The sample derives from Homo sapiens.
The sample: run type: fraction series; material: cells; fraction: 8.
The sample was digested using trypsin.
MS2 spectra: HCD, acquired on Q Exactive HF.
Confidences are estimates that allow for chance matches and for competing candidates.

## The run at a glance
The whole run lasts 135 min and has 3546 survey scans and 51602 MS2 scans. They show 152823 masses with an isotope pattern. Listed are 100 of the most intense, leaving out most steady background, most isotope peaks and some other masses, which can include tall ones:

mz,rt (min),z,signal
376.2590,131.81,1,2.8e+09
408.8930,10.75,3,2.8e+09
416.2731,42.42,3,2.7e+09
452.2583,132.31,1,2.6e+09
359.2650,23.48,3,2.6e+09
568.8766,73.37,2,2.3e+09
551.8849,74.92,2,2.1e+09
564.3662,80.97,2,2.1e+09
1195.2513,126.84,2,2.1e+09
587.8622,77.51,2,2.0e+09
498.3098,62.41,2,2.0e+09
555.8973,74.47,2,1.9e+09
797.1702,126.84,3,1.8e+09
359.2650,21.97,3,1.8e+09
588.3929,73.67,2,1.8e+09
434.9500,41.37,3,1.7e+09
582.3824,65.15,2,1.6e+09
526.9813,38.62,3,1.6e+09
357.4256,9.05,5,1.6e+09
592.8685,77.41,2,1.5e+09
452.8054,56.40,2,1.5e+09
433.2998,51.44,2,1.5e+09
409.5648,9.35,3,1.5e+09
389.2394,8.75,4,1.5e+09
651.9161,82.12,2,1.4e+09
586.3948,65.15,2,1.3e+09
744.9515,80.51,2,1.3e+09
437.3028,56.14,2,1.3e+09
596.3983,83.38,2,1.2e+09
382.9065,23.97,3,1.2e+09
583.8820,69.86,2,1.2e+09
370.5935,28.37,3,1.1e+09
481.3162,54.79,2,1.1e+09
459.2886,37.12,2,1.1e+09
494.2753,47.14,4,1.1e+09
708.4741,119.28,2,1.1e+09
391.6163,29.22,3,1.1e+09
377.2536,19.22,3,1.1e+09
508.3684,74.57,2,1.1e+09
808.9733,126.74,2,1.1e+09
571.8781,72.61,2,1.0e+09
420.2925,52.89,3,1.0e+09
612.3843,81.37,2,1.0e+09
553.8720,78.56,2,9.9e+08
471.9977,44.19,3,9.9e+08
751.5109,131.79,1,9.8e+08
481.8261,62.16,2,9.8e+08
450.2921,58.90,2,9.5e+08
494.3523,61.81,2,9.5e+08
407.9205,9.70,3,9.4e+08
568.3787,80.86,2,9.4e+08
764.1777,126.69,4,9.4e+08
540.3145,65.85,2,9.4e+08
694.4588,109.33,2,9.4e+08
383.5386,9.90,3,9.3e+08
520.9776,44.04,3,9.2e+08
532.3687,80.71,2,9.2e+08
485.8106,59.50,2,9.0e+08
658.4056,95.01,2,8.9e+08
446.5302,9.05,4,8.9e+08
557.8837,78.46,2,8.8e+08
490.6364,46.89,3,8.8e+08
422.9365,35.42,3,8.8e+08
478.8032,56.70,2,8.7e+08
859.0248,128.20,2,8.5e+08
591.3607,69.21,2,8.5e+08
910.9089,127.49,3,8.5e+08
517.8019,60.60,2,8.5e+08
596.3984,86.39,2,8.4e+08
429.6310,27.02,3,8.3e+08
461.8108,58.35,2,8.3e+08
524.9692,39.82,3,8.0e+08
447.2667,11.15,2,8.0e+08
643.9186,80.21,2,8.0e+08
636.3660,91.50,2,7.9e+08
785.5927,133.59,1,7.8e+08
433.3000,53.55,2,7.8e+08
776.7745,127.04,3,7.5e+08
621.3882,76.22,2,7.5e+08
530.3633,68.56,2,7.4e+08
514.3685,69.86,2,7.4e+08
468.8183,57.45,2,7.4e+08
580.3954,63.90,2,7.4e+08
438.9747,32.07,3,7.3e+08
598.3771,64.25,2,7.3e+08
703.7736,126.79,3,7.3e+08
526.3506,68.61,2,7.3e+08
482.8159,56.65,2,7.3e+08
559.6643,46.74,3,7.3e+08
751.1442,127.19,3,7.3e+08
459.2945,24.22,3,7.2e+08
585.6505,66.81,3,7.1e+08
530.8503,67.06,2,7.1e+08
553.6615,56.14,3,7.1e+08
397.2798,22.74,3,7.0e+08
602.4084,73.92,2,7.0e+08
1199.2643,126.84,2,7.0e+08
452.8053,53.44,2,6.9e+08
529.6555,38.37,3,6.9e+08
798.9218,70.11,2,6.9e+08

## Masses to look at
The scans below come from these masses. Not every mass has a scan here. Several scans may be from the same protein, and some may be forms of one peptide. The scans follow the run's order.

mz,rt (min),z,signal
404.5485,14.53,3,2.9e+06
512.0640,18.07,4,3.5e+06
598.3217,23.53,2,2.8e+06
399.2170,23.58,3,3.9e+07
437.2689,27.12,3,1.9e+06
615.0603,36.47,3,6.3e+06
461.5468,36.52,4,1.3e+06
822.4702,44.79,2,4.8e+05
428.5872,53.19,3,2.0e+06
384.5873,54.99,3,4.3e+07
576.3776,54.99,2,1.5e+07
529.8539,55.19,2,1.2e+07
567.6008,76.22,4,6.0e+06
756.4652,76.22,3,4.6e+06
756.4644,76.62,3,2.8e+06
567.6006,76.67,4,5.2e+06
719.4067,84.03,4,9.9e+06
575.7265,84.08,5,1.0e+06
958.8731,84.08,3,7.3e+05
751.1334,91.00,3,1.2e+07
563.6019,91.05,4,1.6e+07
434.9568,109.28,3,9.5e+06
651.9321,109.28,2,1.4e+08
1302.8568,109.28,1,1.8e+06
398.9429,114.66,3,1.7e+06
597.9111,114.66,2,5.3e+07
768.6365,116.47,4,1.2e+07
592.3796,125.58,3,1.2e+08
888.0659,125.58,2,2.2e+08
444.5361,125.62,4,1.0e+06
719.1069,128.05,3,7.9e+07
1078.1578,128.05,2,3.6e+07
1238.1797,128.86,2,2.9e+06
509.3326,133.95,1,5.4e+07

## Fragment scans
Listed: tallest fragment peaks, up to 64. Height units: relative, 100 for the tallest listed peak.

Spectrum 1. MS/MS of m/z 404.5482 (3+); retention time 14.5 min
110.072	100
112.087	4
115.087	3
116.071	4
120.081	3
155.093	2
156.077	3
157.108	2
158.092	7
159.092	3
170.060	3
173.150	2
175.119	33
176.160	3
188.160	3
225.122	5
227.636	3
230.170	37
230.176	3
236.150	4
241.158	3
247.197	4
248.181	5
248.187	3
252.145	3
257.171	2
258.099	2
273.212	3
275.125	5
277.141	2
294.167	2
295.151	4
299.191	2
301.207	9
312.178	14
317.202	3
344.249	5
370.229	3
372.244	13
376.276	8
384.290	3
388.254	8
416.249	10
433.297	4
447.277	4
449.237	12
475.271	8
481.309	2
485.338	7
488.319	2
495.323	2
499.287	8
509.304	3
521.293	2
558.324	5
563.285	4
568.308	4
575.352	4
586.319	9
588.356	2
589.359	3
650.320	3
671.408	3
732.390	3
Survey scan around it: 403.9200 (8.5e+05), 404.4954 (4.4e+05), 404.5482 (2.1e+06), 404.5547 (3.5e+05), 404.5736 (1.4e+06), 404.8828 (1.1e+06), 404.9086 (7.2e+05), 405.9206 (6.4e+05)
Possible peptides:
1) [TMT6plex]-WM[Oxidation]SLHHR, probability 0.99
Peaks accounted for: [(175.119, "y1"), (312.178, "y2"), (449.237, "y3"), (225.122, "y3++"), (416.249, "b1"), (563.285, "b2"), (650.320, "b3"), (157.108, "y1-H2O"), (158.092, "y1-NH3"), (294.167, "y2-H2O"), (295.151, "y2-NH3"), (732.390, "y6-CH4SO"), (499.287, "b2-CH4SO"), (586.319, "b3-CH4SO"), (388.254, "a1"), (275.125, "internal-HH"), (110.072, "immonium H"), (112.087, "immonium R-NH3"), (159.092, "immonium W"), (230.170, "cleaved tag")]

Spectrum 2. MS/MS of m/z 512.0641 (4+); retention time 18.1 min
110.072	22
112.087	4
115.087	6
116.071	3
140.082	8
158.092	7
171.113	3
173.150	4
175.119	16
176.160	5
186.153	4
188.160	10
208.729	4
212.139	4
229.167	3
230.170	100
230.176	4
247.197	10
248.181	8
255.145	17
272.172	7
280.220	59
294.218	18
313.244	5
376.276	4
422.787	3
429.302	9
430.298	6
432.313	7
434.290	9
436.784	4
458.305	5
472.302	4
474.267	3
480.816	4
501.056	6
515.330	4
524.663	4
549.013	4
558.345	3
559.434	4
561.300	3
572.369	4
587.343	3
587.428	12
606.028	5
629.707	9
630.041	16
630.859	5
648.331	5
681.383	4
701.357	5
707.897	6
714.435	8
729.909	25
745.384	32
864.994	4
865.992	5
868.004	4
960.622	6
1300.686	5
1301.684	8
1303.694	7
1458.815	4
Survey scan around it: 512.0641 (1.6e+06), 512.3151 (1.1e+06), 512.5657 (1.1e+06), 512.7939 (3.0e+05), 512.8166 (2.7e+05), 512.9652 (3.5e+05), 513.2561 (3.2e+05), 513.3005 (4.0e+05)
Possible peptides:
1) [TMT6plex]-K[TMT6plex]PTSAK[TMT6plex]PSSTTPR, probability 0.99
Peaks accounted for: [(175.119, "y1"), (272.172, "y2"), (474.267, "y4"), (561.300, "y5"), (648.331, "y6"), (745.384, "y7"), (587.343, "y9++"), (630.859, "y10++"), (681.383, "y11++"), (1458.815, "y12"), (729.909, "y12++"), (587.428, "b1"), (294.218, "b1++"), (436.784, "b4++"), (472.302, "b5++"), (434.290, "b6+++"), (524.663, "b9+++"), (558.345, "b10+++"), (158.092, "y1-NH3"), (255.145, "y2-NH3"), (559.434, "a1"), (714.435, "internal-PTSAK[TMT6plex]"), (112.087, "immonium R-NH3"), (230.170, "cleaved tag")]

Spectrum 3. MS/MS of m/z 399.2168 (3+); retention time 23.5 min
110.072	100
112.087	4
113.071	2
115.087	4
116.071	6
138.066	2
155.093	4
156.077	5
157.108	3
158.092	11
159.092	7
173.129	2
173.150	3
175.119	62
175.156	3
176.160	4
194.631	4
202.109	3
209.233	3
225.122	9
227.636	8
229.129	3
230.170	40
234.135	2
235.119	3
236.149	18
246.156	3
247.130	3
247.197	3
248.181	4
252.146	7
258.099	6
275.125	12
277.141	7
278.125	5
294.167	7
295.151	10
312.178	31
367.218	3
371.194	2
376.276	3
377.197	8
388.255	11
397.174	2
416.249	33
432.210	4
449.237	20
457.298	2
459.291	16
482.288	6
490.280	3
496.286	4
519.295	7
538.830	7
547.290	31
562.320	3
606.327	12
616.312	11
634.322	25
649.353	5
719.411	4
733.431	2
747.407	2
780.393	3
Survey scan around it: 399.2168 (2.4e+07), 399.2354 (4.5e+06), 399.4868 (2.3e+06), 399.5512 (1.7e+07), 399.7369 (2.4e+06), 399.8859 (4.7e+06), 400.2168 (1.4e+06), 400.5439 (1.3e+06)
Relative to scan 1, the neutral mass is about 15.99 Da lighter. The peaks in common include that scan's b1, y1, y2, y3 and y3++. Moved by the same mass: that scan's b2 to 547.290, b3 to 634.322.
Possible peptides:
1) [TMT6plex]-WMSLHHR, probability 0.99
Peaks accounted for: [(175.119, "y1"), (312.178, "y2"), (449.237, "y3"), (225.122, "y3++"), (562.320, "y4"), (649.353, "y5"), (780.393, "y6"), (416.249, "b1"), (547.290, "b2"), (634.322, "b3"), (747.407, "b4"), (157.108, "y1-H2O"), (158.092, "y1-NH3"), (294.167, "y2-H2O"), (295.151, "y2-NH3"), (432.210, "y3-NH3"), (616.312, "b3-H2O"), (388.255, "a1"), (519.295, "a2"), (606.327, "a3"), (719.411, "a4"), (247.130, "internal-HH-CO"), (275.125, "internal-HH"), (110.072, "immonium H"), (112.087, "immonium R-NH3"), (159.092, "immonium W"), (230.170, "cleaved tag")]

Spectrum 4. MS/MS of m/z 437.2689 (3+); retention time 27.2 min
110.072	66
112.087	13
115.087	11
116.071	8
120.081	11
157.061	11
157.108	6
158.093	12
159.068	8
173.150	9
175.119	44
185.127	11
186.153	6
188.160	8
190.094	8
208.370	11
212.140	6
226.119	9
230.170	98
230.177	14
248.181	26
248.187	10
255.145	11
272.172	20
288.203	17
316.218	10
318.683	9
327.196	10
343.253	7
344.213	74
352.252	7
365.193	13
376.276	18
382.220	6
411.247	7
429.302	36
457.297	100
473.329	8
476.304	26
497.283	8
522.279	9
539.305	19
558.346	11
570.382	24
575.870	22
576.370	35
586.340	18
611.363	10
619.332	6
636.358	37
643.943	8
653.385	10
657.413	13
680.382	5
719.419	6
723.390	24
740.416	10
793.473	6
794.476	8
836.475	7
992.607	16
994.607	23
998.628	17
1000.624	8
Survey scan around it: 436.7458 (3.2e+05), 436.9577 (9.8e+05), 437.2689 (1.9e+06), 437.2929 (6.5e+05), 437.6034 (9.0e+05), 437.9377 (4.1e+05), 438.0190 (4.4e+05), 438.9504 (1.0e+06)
Possible peptides:
1) [TMT6plex]-NLLSPQRPR, probability 0.99
Peaks accounted for: [(175.119, "y1"), (272.172, "y2"), (653.385, "y5"), (327.196, "y5++"), (740.416, "y6"), (344.213, "b1"), (457.297, "b2"), (570.382, "b3"), (657.413, "b4"), (157.108, "y1-H2O"), (158.093, "y1-NH3"), (255.145, "y2-NH3"), (411.247, "y3-NH3"), (539.305, "y4-NH3"), (636.358, "y5-NH3"), (318.683, "y5-NH3++"), (723.390, "y6-NH3"), (836.475, "y7-NH3"), (316.218, "a1"), (429.302, "a2"), (226.119, "internal-PQ"), (382.220, "internal-PQR"), (112.087, "immonium R-NH3"), (230.170, "cleaved tag")]

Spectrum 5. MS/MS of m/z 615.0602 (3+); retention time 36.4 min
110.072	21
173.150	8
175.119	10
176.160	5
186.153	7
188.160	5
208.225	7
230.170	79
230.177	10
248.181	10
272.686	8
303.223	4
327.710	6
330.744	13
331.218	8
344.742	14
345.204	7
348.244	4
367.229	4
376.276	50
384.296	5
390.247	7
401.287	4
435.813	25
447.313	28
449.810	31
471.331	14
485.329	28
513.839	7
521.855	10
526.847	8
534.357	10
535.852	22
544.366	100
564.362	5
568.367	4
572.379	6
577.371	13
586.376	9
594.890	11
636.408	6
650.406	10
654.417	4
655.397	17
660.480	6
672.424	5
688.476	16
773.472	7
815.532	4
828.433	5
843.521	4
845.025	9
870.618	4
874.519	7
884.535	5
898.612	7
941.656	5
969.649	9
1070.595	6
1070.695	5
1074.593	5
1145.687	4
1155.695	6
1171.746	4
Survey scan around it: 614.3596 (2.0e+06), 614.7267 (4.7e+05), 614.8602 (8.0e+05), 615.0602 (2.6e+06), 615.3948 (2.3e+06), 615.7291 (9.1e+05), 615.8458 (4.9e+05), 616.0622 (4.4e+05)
Possible peptides:
1) [TMT6plex]-TK[TMT6plex]PLATTQPAK[TMT6plex], probability 0.99
Peaks accounted for: [(376.276, "y1"), (447.313, "y2"), (544.366, "y3"), (272.686, "y3++"), (672.424, "y4"), (773.472, "y5"), (874.519, "y6"), (1155.695, "y9"), (331.218, "b1"), (688.476, "b2"), (344.742, "b2++"), (898.612, "b4"), (449.810, "b4++"), (969.649, "b5"), (485.329, "b5++"), (1070.695, "b6"), (535.852, "b6++"), (1171.746, "b7"), (586.376, "b7++"), (650.406, "b8++"), (654.417, "y4-H2O"), (655.397, "y4-NH3"), (526.847, "b6-H2O++"), (577.371, "b7-H2O++"), (303.223, "a1"), (660.480, "a2"), (870.618, "a4"), (941.656, "a5"), (230.170, "cleaved tag")]

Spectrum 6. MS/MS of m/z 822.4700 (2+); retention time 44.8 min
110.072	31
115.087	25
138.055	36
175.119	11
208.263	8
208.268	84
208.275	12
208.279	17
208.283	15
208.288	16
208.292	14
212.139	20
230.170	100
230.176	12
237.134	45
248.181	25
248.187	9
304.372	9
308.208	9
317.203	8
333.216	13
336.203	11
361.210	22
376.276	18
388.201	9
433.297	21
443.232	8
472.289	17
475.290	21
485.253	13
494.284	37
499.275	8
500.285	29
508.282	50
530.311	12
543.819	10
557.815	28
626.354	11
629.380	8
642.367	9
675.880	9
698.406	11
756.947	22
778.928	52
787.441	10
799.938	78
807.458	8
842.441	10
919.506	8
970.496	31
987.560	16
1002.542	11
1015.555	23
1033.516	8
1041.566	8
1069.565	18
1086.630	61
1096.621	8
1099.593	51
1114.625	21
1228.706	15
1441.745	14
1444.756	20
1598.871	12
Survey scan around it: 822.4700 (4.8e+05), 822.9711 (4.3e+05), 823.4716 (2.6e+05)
Possible peptides: not identified

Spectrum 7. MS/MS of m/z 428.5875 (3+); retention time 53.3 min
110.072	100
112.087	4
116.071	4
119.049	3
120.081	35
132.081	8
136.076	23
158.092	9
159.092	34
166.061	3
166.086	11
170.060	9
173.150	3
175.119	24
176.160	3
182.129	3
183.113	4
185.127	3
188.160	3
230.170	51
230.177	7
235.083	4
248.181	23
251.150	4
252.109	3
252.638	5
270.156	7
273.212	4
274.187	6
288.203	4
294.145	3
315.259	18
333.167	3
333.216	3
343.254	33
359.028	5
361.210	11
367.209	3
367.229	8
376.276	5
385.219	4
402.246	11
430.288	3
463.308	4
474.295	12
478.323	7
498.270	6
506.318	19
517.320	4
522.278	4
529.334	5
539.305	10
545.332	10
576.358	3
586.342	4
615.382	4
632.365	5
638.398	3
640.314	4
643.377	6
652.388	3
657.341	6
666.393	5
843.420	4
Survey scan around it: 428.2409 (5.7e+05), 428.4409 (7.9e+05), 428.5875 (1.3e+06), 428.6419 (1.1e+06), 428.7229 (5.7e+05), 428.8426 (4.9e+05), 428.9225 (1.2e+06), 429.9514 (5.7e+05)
Possible peptides:
1) [TMT6plex]-MLASLNHIR, probability 0.90
2) [TMT6plex]-MLASLHNIR, probability 0.05
The order of two neighbouring residues is in doubt.
Fragments explained for the first candidate: [(175.119, "y1"), (288.203, "y2"), (539.305, "y4"), (270.156, "y4++"), (652.388, "y5"), (361.210, "b1"), (474.295, "b2"), (545.332, "b3"), (632.365, "b4"), (158.092, "y1-NH3"), (522.278, "y4-NH3"), (333.216, "a1"), (110.072, "immonium H"), (112.087, "immonium R-NH3"), (230.170, "cleaved tag")]

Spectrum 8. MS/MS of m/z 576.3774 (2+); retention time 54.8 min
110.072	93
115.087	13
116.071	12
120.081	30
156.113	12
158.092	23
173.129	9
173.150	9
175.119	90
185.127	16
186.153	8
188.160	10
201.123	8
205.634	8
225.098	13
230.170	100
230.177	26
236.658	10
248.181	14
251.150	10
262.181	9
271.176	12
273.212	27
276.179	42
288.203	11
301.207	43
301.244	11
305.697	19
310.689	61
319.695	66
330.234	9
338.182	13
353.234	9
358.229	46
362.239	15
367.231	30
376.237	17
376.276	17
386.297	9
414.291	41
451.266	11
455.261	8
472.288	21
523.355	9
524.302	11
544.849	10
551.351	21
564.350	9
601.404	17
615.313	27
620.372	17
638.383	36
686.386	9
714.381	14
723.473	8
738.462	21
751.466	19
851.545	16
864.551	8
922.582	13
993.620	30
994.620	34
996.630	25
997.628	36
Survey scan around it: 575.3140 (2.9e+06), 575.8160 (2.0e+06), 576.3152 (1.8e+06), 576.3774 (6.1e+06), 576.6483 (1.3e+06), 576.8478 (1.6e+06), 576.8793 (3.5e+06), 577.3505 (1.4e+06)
Possible peptides:
1) [TMT6plex]-ALHSLLLR, probability 0.99
Peaks accounted for: [(175.119, "y1"), (288.203, "y2"), (601.404, "y5"), (738.462, "y6"), (851.545, "y7"), (301.207, "b1"), (414.291, "b2"), (551.351, "b3"), (638.383, "b4"), (319.695, "b4++"), (751.466, "b5"), (376.237, "b5++"), (864.551, "b6"), (158.092, "y1-NH3"), (271.176, "y2-NH3"), (620.372, "b4-H2O"), (310.689, "b4-H2O++"), (367.231, "b5-H2O++"), (273.212, "a1"), (386.297, "a2"), (523.355, "a3"), (723.473, "a5"), (173.129, "internal-SL-CO"), (201.123, "internal-SL"), (225.098, "internal-HS"), (251.150, "internal-LH"), (338.182, "internal-LHS"), (451.266, "internal-LHSL"), (110.072, "immonium H"), (230.170, "cleaved tag")]

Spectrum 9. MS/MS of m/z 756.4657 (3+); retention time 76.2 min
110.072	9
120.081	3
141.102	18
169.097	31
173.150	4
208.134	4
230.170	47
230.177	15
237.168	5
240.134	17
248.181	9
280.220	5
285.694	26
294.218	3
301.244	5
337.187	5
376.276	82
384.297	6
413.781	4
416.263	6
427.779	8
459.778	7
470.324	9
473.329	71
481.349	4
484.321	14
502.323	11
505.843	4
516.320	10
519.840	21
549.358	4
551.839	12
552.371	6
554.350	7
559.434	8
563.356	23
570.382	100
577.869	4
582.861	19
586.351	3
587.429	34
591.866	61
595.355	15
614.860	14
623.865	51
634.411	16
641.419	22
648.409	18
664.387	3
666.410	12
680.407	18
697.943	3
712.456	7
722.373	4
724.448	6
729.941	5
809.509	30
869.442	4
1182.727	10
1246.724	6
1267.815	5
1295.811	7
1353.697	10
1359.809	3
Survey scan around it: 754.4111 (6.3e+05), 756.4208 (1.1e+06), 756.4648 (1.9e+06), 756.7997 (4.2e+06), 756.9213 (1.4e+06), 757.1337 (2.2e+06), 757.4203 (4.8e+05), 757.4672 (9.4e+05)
Possible peptides:
1) [TMT6plex]-K[TMT6plex]PM[Oxidation]SLASGLVPAAPPK[TMT6plex], probability 0.99
Peaks accounted for: [(376.276, "y1"), (473.329, "y2"), (237.168, "y2++"), (570.382, "y3"), (285.694, "y3++"), (641.419, "y4"), (712.456, "y5"), (809.509, "y6"), (587.429, "b1"), (294.218, "b1++"), (416.263, "b3++"), (459.778, "b4++"), (516.320, "b5++"), (551.839, "b6++"), (595.355, "b7++"), (1246.724, "b8"), (623.865, "b8++"), (1359.809, "b9"), (680.407, "b9++"), (729.941, "b10++"), (552.371, "y3-H2O"), (666.410, "y12-H2O++"), (586.351, "b7-H2O++"), (1182.727, "b8-CH4SO"), (614.860, "b8-H2O++"), (1295.811, "b9-CH4SO"), (559.434, "a1"), (141.102, "internal-PA-CO"), (169.097, "internal-PA"), (240.134, "internal-PAA"), (337.187, "internal-PAAP"), (230.170, "cleaved tag")]

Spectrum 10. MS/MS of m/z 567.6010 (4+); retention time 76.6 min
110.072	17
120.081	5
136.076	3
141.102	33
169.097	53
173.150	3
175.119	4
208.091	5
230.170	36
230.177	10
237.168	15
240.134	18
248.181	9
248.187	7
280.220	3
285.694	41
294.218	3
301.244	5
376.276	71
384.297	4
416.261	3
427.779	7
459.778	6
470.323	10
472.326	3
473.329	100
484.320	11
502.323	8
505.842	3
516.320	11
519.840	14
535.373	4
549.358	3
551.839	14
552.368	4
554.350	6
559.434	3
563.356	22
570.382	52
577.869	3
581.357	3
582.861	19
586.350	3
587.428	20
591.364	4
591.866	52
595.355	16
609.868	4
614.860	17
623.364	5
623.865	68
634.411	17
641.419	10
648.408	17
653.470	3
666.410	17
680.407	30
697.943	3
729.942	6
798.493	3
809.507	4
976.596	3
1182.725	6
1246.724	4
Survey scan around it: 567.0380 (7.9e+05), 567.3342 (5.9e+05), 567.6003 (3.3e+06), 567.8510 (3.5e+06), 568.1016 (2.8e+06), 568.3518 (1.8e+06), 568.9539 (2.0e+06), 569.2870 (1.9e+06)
The same neutral mass as scan 9, at another charge and at about the same time. Recurring here: that scan's b10++, y1, y2, y2++, y3, y3++, y4 and y6.
Possible peptides:
1) [TMT6plex]-K[TMT6plex]PM[Oxidation]SLASGLVPAAPPK[TMT6plex], probability 0.99
Peaks accounted for: [(376.276, "y1"), (473.329, "y2"), (237.168, "y2++"), (570.382, "y3"), (285.694, "y3++"), (641.419, "y4"), (809.507, "y6"), (587.428, "b1"), (294.218, "b1++"), (416.261, "b3++"), (459.778, "b4++"), (516.320, "b5++"), (551.839, "b6++"), (595.355, "b7++"), (1246.724, "b8"), (623.865, "b8++"), (680.407, "b9++"), (729.942, "b10++"), (552.368, "y3-H2O"), (666.410, "y12-H2O++"), (586.350, "b7-H2O++"), (1182.725, "b8-CH4SO"), (614.860, "b8-H2O++"), (559.434, "a1"), (141.102, "internal-PA-CO"), (169.097, "internal-PA"), (240.134, "internal-PAA"), (230.170, "cleaved tag")]

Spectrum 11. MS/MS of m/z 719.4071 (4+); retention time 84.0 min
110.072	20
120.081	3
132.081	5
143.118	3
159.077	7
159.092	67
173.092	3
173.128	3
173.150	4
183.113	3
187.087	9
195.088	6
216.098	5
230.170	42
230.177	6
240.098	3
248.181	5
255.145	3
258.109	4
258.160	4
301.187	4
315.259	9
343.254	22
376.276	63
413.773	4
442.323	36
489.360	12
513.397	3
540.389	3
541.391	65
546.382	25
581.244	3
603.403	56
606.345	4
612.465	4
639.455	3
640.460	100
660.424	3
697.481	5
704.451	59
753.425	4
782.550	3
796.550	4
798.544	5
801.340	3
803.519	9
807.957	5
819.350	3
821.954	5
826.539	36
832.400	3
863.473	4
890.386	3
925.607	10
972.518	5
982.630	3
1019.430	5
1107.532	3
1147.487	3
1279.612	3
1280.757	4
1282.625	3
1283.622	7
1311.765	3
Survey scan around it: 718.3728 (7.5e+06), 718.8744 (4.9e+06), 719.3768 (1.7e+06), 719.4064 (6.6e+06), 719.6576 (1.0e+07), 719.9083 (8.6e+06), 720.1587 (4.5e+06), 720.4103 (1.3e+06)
Possible peptides:
1) [TMT6plex]-IVVVWVGTNNHGHTAEQVTGGIK[TMT6plex], probability 0.99
Peaks accounted for: [(376.276, "y1"), (489.360, "y2"), (546.382, "y3"), (603.403, "y4"), (704.451, "y5"), (803.519, "y6"), (343.254, "b1"), (442.323, "b2"), (541.391, "b3"), (640.460, "b4"), (826.539, "b5"), (925.607, "b6"), (982.630, "b7"), (1311.765, "b10"), (753.425, "b12++"), (821.954, "b13++"), (972.518, "b16++"), (863.473, "b14-H2O++"), (315.259, "a1"), (513.397, "a3"), (612.465, "a4"), (798.544, "a5"), (159.077, "internal-GT"), (173.092, "internal-TA"), (195.088, "internal-HG"), (216.098, "internal-TN"), (240.098, "internal-EQ-H2O"), (258.109, "internal-EQ"), (110.072, "immonium H"), (159.092, "immonium W"), (230.170, "cleaved tag")]

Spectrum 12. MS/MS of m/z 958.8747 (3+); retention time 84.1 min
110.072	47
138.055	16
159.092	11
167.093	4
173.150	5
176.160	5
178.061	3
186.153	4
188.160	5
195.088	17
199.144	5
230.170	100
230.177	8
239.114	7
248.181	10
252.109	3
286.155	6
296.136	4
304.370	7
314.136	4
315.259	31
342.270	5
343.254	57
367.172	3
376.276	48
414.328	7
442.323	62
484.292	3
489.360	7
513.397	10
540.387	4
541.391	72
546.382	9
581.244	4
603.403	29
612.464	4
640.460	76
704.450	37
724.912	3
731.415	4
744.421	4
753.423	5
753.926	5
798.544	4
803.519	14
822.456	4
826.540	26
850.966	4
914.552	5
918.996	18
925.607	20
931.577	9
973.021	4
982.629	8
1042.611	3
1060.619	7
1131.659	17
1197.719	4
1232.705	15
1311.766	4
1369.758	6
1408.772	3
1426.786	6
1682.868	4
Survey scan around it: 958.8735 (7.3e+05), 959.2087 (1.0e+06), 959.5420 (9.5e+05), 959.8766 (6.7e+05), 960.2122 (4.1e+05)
The same neutral mass as scan 11, at another charge and at about the same time. The peaks in common include scan 11's b10, b12++, y1, y2, y3, y4, y5 and y6.
Possible peptides:
1) [TMT6plex]-IVVVWVGTNNHGHTAEQVTGGIK[TMT6plex], probability 0.99
Peaks accounted for: [(376.276, "y1"), (489.360, "y2"), (546.382, "y3"), (603.403, "y4"), (704.450, "y5"), (803.519, "y6"), (931.577, "y7"), (1060.619, "y8"), (1131.659, "y9"), (1232.705, "y10"), (1369.758, "y11"), (1426.786, "y12"), (343.254, "b1"), (442.323, "b2"), (541.391, "b3"), (640.460, "b4"), (826.540, "b5"), (925.607, "b6"), (982.629, "b7"), (1197.719, "b9"), (1311.766, "b10"), (724.912, "b11++"), (753.423, "b12++"), (914.552, "y7-NH3"), (1042.611, "y8-H2O"), (1408.772, "y12-H2O"), (744.421, "b12-H2O++"), (315.259, "a1"), (414.328, "a2"), (513.397, "a3"), (612.464, "a4"), (798.544, "a5"), (167.093, "internal-HG-CO"), (195.088, "internal-HG"), (199.144, "internal-VV"), (239.114, "internal-HT"), (252.109, "internal-NH"), (286.155, "internal-VW"), (296.136, "internal-GHT"), (367.172, "internal-GHTA"), (484.292, "internal-VVVW"), (110.072, "immonium H"), (159.092, "immonium W"), (230.170, "cleaved tag"), (753.926, "b12++ 13C")]

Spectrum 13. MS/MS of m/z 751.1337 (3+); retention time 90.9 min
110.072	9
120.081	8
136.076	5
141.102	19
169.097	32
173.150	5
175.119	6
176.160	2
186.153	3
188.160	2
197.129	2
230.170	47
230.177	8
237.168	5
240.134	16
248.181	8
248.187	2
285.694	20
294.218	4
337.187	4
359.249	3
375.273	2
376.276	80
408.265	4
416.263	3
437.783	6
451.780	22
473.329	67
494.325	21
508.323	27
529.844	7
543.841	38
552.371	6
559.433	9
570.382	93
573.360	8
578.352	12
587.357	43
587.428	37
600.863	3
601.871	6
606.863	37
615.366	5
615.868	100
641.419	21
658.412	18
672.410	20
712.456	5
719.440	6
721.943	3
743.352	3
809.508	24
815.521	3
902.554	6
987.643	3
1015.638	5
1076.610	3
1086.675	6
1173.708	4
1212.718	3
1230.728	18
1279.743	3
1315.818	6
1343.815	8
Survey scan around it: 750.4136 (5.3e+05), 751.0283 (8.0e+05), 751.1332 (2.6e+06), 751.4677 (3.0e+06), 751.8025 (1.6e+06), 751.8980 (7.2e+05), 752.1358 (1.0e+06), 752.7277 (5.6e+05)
Against scan 10, this peptide measures about 16.00 Da lighter. The peaks in common include scan 10's b1++, y1, y2, y2++, y3, y3++, y4 and y6. Moved by the same mass, divided by the ion's charge: that scan's b3++ to 408.265, b4++ to 451.780, b5++ to 508.323, b6++ to 543.841, b7++ to 587.357.
Possible peptides:
1) [TMT6plex]-K[TMT6plex]PMSLASGLVPAAPPK[TMT6plex], probability 0.99
Peaks accounted for: [(376.276, "y1"), (473.329, "y2"), (237.168, "y2++"), (570.382, "y3"), (285.694, "y3++"), (641.419, "y4"), (712.456, "y5"), (809.508, "y6"), (587.428, "b1"), (294.218, "b1++"), (815.521, "b3"), (408.265, "b3++"), (902.554, "b4"), (451.780, "b4++"), (1015.638, "b5"), (508.323, "b5++"), (1086.675, "b6"), (543.841, "b6++"), (1173.708, "b7"), (587.357, "b7++"), (1230.728, "b8"), (615.868, "b8++"), (1343.815, "b9"), (672.410, "b9++"), (721.943, "b10++"), (359.249, "y1-NH3"), (552.371, "y3-H2O"), (578.352, "b7-H2O++"), (1212.718, "b8-H2O"), (606.863, "b8-H2O++"), (559.433, "a1"), (987.643, "a5"), (1315.818, "a9"), (141.102, "internal-PA-CO"), (169.097, "internal-PA"), (197.129, "internal-VP"), (240.134, "internal-PAA"), (337.187, "internal-PAAP"), (230.170, "cleaved tag")]

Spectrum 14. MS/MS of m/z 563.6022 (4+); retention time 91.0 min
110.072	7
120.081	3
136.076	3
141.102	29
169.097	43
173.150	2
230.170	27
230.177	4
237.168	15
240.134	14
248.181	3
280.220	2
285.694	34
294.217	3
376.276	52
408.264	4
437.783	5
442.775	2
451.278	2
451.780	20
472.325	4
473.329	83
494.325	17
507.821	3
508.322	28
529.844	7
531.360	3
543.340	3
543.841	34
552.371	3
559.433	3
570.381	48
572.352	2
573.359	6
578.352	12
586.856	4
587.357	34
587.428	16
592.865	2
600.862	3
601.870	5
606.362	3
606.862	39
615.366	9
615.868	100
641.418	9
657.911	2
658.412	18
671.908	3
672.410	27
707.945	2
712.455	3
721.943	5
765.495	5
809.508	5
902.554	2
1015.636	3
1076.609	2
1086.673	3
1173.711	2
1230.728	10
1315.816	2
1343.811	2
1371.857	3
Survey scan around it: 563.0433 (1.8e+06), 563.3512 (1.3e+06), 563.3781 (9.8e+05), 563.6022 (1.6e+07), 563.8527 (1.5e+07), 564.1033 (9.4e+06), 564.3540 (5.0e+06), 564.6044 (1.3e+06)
Same neutral mass as scan 13, at another charge and at about the same time. Recurring here: that scan's y1, y2, y2++, y3, y3++, y4, y5 and y6.
Possible peptides:
1) [TMT6plex]-K[TMT6plex]PMSLASGLVPAAPPK[TMT6plex], probability 0.99
Peaks accounted for: [(376.276, "y1"), (473.329, "y2"), (237.168, "y2++"), (570.381, "y3"), (285.694, "y3++"), (641.418, "y4"), (712.455, "y5"), (809.508, "y6"), (587.428, "b1"), (294.217, "b1++"), (408.264, "b3++"), (902.554, "b4"), (451.780, "b4++"), (1015.636, "b5"), (508.322, "b5++"), (1086.673, "b6"), (543.841, "b6++"), (1173.711, "b7"), (587.357, "b7++"), (1230.728, "b8"), (615.868, "b8++"), (1343.811, "b9"), (672.410, "b9++"), (721.943, "b10++"), (552.371, "y3-H2O"), (442.775, "b4-H2O++"), (578.352, "b7-H2O++"), (606.862, "b8-H2O++"), (559.433, "a1"), (1315.816, "a9"), (141.102, "internal-PA-CO"), (169.097, "internal-PA"), (240.134, "internal-PAA"), (230.170, "cleaved tag")]

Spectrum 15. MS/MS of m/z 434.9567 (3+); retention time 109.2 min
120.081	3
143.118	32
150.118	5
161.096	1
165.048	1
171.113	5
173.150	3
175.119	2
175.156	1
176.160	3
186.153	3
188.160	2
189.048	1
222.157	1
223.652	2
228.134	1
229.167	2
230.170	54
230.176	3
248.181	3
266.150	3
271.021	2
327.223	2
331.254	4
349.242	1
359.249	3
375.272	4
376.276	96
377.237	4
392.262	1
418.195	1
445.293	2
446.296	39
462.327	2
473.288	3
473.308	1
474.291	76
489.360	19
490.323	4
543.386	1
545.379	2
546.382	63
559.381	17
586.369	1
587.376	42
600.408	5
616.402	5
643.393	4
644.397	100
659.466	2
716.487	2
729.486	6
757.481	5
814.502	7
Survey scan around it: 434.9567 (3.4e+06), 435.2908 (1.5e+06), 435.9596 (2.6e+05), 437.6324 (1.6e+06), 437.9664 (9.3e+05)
Possible peptides:
1) [TMT6plex]-PFLGIGLK[TMT6plex], probability 0.99
Peaks accounted for: [(376.276, "y1"), (489.360, "y2"), (546.382, "y3"), (659.466, "y4"), (716.487, "y5"), (327.223, "b1"), (474.291, "b2"), (587.376, "b3"), (644.397, "b4"), (757.481, "b5"), (814.502, "b6"), (359.249, "y1-NH3"), (446.296, "a2"), (559.381, "a3"), (616.402, "a4"), (729.486, "a5"), (143.118, "internal-LG-CO"), (171.113, "internal-LG"), (228.134, "internal-GIG"), (120.081, "immonium F"), (230.170, "cleaved tag")]

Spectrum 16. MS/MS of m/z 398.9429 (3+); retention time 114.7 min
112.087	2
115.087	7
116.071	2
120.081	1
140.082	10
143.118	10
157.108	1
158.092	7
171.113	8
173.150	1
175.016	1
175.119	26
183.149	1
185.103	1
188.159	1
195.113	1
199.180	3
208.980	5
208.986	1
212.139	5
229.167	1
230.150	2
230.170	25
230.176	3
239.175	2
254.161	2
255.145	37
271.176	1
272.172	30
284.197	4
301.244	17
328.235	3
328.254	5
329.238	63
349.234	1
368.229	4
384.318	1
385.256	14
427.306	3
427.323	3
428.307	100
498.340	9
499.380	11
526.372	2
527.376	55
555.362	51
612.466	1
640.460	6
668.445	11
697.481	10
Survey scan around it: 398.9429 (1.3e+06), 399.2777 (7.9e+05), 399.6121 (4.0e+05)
Possible peptides:
1) [TMT6plex]-VVVLGLLPR, probability 0.99
Peaks accounted for: [(175.119, "y1"), (272.172, "y2"), (385.256, "y3"), (498.340, "y4"), (555.362, "y5"), (668.445, "y6"), (329.238, "b1"), (428.307, "b2"), (527.376, "b3"), (640.460, "b4"), (697.481, "b5"), (157.108, "y1-H2O"), (158.092, "y1-NH3"), (254.161, "y2-H2O"), (255.145, "y2-NH3"), (368.229, "y3-NH3"), (301.244, "a1"), (499.380, "a3"), (612.466, "a4"), (143.118, "internal-LG-CO"), (171.113, "internal-LG"), (284.197, "internal-LGL"), (112.087, "immonium R-NH3"), (230.170, "cleaved tag")]

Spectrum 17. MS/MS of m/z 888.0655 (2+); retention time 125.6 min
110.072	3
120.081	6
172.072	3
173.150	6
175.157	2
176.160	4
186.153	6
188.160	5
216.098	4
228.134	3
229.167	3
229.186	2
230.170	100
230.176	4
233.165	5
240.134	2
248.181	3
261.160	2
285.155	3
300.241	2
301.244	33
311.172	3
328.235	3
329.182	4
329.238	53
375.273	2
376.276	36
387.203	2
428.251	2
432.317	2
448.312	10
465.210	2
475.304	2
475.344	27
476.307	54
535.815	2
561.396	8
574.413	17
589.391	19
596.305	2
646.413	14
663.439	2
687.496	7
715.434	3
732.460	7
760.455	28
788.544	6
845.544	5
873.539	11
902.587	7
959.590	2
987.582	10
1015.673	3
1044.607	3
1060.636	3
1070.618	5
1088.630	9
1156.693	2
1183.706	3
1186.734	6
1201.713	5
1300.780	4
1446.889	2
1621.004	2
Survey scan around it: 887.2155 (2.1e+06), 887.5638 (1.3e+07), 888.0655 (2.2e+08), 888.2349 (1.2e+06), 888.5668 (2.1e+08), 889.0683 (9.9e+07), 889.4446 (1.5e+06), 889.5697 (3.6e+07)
Possible peptides:
1) [TMT6plex]-VFIGNLNTLVVK[TMT6plex], probability 0.99
Peaks accounted for: [(376.276, "y1"), (475.344, "y2"), (574.413, "y3"), (687.496, "y4"), (788.544, "y5"), (902.587, "y6"), (1015.673, "y7"), (1186.734, "y9"), (1446.889, "y11"), (329.238, "b1"), (476.307, "b2"), (589.391, "b3"), (646.413, "b4"), (760.455, "b5"), (873.539, "b6"), (987.582, "b7"), (1088.630, "b8"), (1201.713, "b9"), (1300.780, "b10"), (715.434, "y11-NH3++"), (1070.618, "b8-H2O"), (1183.706, "b9-H2O"), (301.244, "a1"), (448.312, "a2"), (561.396, "a3"), (732.460, "a5"), (845.544, "a6"), (959.590, "a7"), (1060.636, "a8"), (172.072, "internal-GN"), (216.098, "internal-NT"), (228.134, "internal-NL"), (233.165, "internal-FI-CO"), (261.160, "internal-FI"), (285.155, "internal-IGN"), (311.172, "internal-LNT-H2O"), (329.182, "internal-LNT"), (428.251, "internal-NTLV"), (120.081, "immonium F"), (230.170, "cleaved tag")]

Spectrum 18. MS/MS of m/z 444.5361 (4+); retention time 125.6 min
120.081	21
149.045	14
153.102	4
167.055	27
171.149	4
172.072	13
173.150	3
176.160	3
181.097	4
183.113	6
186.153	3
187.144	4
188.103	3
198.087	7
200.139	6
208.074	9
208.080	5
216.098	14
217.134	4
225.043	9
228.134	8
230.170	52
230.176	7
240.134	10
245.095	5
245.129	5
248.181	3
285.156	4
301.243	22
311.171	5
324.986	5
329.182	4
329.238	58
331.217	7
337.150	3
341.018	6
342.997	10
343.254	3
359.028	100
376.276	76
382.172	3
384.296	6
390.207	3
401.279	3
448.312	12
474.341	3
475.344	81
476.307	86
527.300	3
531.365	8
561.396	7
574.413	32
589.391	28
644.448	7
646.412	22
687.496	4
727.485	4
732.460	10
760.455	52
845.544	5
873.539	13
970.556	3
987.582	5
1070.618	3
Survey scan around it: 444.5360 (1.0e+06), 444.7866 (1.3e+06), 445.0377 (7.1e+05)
The same neutral mass as scan 17, in a different charge state and at about the same time. The peaks in common include scan 17's b4, b5, b6, b7, y1, y2, y3 and y4.
Possible peptides:
1) [TMT6plex]-VFIGNLNTLVVK[TMT6plex], probability 0.99
Peaks accounted for: [(376.276, "y1"), (475.344, "y2"), (574.413, "y3"), (687.496, "y4"), (329.238, "b1"), (476.307, "b2"), (589.391, "b3"), (646.412, "b4"), (760.455, "b5"), (873.539, "b6"), (987.582, "b7"), (970.556, "b7-NH3"), (1070.618, "b8-H2O"), (301.243, "a1"), (448.312, "a2"), (561.396, "a3"), (732.460, "a5"), (845.544, "a6"), (172.072, "internal-GN"), (188.103, "internal-NT-CO"), (198.087, "internal-NT-H2O"), (200.139, "internal-NL-CO"), (216.098, "internal-NT"), (228.134, "internal-NL"), (285.156, "internal-IGN"), (311.171, "internal-LNT-H2O"), (329.182, "internal-LNT"), (120.081, "immonium F"), (230.170, "cleaved tag")]

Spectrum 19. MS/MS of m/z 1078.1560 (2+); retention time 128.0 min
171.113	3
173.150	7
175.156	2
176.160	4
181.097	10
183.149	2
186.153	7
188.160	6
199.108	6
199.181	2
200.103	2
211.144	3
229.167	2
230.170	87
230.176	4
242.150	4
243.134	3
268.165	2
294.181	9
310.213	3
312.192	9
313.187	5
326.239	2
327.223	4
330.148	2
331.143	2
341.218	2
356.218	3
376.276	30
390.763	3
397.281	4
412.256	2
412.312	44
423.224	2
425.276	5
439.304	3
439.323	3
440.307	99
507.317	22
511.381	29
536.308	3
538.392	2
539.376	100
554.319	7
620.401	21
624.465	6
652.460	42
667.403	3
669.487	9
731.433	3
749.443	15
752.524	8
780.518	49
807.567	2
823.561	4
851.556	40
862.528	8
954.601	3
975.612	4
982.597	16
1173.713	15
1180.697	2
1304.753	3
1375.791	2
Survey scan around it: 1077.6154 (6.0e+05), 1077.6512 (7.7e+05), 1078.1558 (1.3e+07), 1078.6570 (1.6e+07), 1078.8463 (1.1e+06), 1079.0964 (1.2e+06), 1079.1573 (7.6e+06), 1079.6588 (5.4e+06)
Possible peptides:
1) [TMT6plex]-PLVIQAMPTLIELMK[TMT6plex], probability 0.99
Peaks accounted for: [(376.276, "y1"), (507.317, "y2"), (620.401, "y3"), (749.443, "y4"), (862.528, "y5"), (975.612, "y6"), (1173.713, "y8"), (1304.753, "y9"), (1375.791, "y10"), (327.223, "b1"), (440.307, "b2"), (539.376, "b3"), (652.460, "b4"), (780.518, "b5"), (851.556, "b6"), (982.597, "b7"), (1180.697, "b9"), (731.433, "y4-H2O"), (412.312, "a2"), (511.381, "a3"), (624.465, "a4"), (752.524, "a5"), (823.561, "a6"), (954.601, "a7"), (171.113, "internal-PT-CO"), (181.097, "internal-PT-H2O"), (199.108, "internal-PT"), (200.103, "internal-QA"), (242.150, "internal-IQ"), (243.134, "internal-IE"), (294.181, "internal-PTL-H2O"), (312.192, "internal-PTL"), (313.187, "internal-IQA"), (330.148, "internal-MPT"), (331.143, "internal-QAM"), (341.218, "internal-VIQ"), (356.218, "internal-LIE"), (412.256, "internal-VIQA"), (425.276, "internal-PTLI"), (554.319, "internal-PTLIE"), (667.403, "internal-PTLIEL"), (230.170, "cleaved tag")]

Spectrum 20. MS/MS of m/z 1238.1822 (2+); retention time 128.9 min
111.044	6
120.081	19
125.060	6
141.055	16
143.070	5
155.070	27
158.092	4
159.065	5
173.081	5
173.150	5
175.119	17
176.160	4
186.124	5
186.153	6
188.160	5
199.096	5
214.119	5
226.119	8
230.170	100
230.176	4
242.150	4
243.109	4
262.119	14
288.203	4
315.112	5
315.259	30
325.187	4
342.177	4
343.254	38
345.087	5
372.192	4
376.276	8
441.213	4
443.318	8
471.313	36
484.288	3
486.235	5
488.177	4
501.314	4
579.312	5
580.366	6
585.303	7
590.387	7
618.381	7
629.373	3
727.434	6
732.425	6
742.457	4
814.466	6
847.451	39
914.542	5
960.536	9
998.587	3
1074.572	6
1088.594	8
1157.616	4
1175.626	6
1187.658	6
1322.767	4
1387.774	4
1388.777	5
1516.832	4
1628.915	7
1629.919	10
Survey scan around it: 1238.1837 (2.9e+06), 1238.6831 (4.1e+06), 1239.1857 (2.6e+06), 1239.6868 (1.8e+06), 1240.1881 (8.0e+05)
Possible peptides:
1) [TMT6plex]-IQFNDLQSLLC[Carbamidomethyl]ATLQNVLR, probability 0.99
Peaks accounted for: [(175.119, "y1"), (288.203, "y2"), (501.314, "y4"), (629.373, "y5"), (742.457, "y6"), (914.542, "y8"), (1074.572, "y9"), (1187.658, "y10"), (1387.774, "y12"), (1628.915, "y14"), (343.254, "b1"), (471.313, "b2"), (618.381, "b3"), (732.425, "b4"), (847.451, "b5"), (960.536, "b6"), (1088.594, "b7"), (1175.626, "b8"), (158.092, "y1-NH3"), (484.288, "y4-NH3"), (1157.616, "b8-H2O"), (315.259, "a1"), (443.318, "a2"), (590.387, "a3"), (186.124, "internal-NV-CO"), (214.119, "internal-NV"), (242.150, "internal-LQ"), (243.109, "internal-QN"), (262.119, "internal-FN"), (342.177, "internal-QNV"), (120.081, "immonium F"), (230.170, "cleaved tag"), (1388.777, "y12 13C"), (1629.919, "y14 13C")]

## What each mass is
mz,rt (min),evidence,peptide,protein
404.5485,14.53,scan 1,[TMT6plex]-WM[Oxidation]SLHHR,PAFAH1B3
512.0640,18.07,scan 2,[TMT6plex]-K[TMT6plex]PTSAK[TMT6plex]PSSTTPR,MAP4
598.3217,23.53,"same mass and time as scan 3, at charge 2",[TMT6plex]-WMSLHHR,PAFAH1B3
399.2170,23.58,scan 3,[TMT6plex]-WMSLHHR,PAFAH1B3
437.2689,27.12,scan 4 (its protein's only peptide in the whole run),[TMT6plex]-NLLSPQRPR,RNF31 (rests on one peptide)
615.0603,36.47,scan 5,[TMT6plex]-TK[TMT6plex]PLATTQPAK[TMT6plex],MAP4
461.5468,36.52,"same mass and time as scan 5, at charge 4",[TMT6plex]-TK[TMT6plex]PLATTQPAK[TMT6plex],MAP4
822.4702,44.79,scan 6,not assigned,-
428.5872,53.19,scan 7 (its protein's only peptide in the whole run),[TMT6plex]-MLASLNHIR,DCAF6 (rests on one peptide)
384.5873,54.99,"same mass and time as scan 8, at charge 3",[TMT6plex]-ALHSLLLR,PAFAH1B3
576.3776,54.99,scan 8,[TMT6plex]-ALHSLLLR,PAFAH1B3
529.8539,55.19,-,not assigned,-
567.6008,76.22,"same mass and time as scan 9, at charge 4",[TMT6plex]-K[TMT6plex]PM[Oxidation]SLASGLVPAAPPK[TMT6plex],MAP4
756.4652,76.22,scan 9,[TMT6plex]-K[TMT6plex]PM[Oxidation]SLASGLVPAAPPK[TMT6plex],MAP4
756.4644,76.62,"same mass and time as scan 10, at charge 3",[TMT6plex]-K[TMT6plex]PM[Oxidation]SLASGLVPAAPPK[TMT6plex],MAP4
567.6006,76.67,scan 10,[TMT6plex]-K[TMT6plex]PM[Oxidation]SLASGLVPAAPPK[TMT6plex],MAP4
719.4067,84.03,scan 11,[TMT6plex]-IVVVWVGTNNHGHTAEQVTGGIK[TMT6plex],PAFAH1B3
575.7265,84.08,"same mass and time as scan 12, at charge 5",[TMT6plex]-IVVVWVGTNNHGHTAEQVTGGIK[TMT6plex],PAFAH1B3
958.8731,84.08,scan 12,[TMT6plex]-IVVVWVGTNNHGHTAEQVTGGIK[TMT6plex],PAFAH1B3
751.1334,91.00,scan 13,[TMT6plex]-K[TMT6plex]PMSLASGLVPAAPPK[TMT6plex],MAP4
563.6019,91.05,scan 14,[TMT6plex]-K[TMT6plex]PMSLASGLVPAAPPK[TMT6plex],MAP4
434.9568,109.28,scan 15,[TMT6plex]-PFLGIGLK[TMT6plex],KPNB1
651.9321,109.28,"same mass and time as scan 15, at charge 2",[TMT6plex]-PFLGIGLK[TMT6plex],KPNB1
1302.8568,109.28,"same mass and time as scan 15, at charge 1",[TMT6plex]-PFLGIGLK[TMT6plex],KPNB1
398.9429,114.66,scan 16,[TMT6plex]-VVVLGLLPR,PAFAH1B3
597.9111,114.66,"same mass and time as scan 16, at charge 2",[TMT6plex]-VVVLGLLPR,PAFAH1B3
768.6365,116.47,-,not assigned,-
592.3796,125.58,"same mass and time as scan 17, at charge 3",[TMT6plex]-VFIGNLNTLVVK[TMT6plex],HNRNPC (or a close relative)
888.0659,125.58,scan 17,[TMT6plex]-VFIGNLNTLVVK[TMT6plex],HNRNPC (or a close relative)
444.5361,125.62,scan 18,[TMT6plex]-VFIGNLNTLVVK[TMT6plex],HNRNPC (or a close relative)
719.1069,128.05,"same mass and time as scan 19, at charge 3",[TMT6plex]-PLVIQAMPTLIELMK[TMT6plex],KPNB1
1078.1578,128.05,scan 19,[TMT6plex]-PLVIQAMPTLIELMK[TMT6plex],KPNB1
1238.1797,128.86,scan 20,[TMT6plex]-IQFNDLQSLLC[Carbamidomethyl]ATLQNVLR,KPNB1
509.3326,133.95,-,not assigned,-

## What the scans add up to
- Scans 1, 3, 8, 11, 12 and 16: 4 peptides of Platelet-activating factor acetylhydrolase IB subunit alpha1 (PAFAH1B3, Q15102). These scans cover residues 23-29, 96-118, 133-141 and 207-214 of its 231 residues.
- Scans 2, 5, 9, 10, 13 and 14: 3 peptides of Microtubule-associated protein 4 (MAP4, P27816). These scans cover residues 701-711, 739-754 and 907-919 of its 1152 residues.
- Scans 15, 19 and 20: 3 peptides of Importin subunit beta-1 (KPNB1, Q14974). These scans cover residues 404-418, 575-593 and 652-659 of its 876 residues.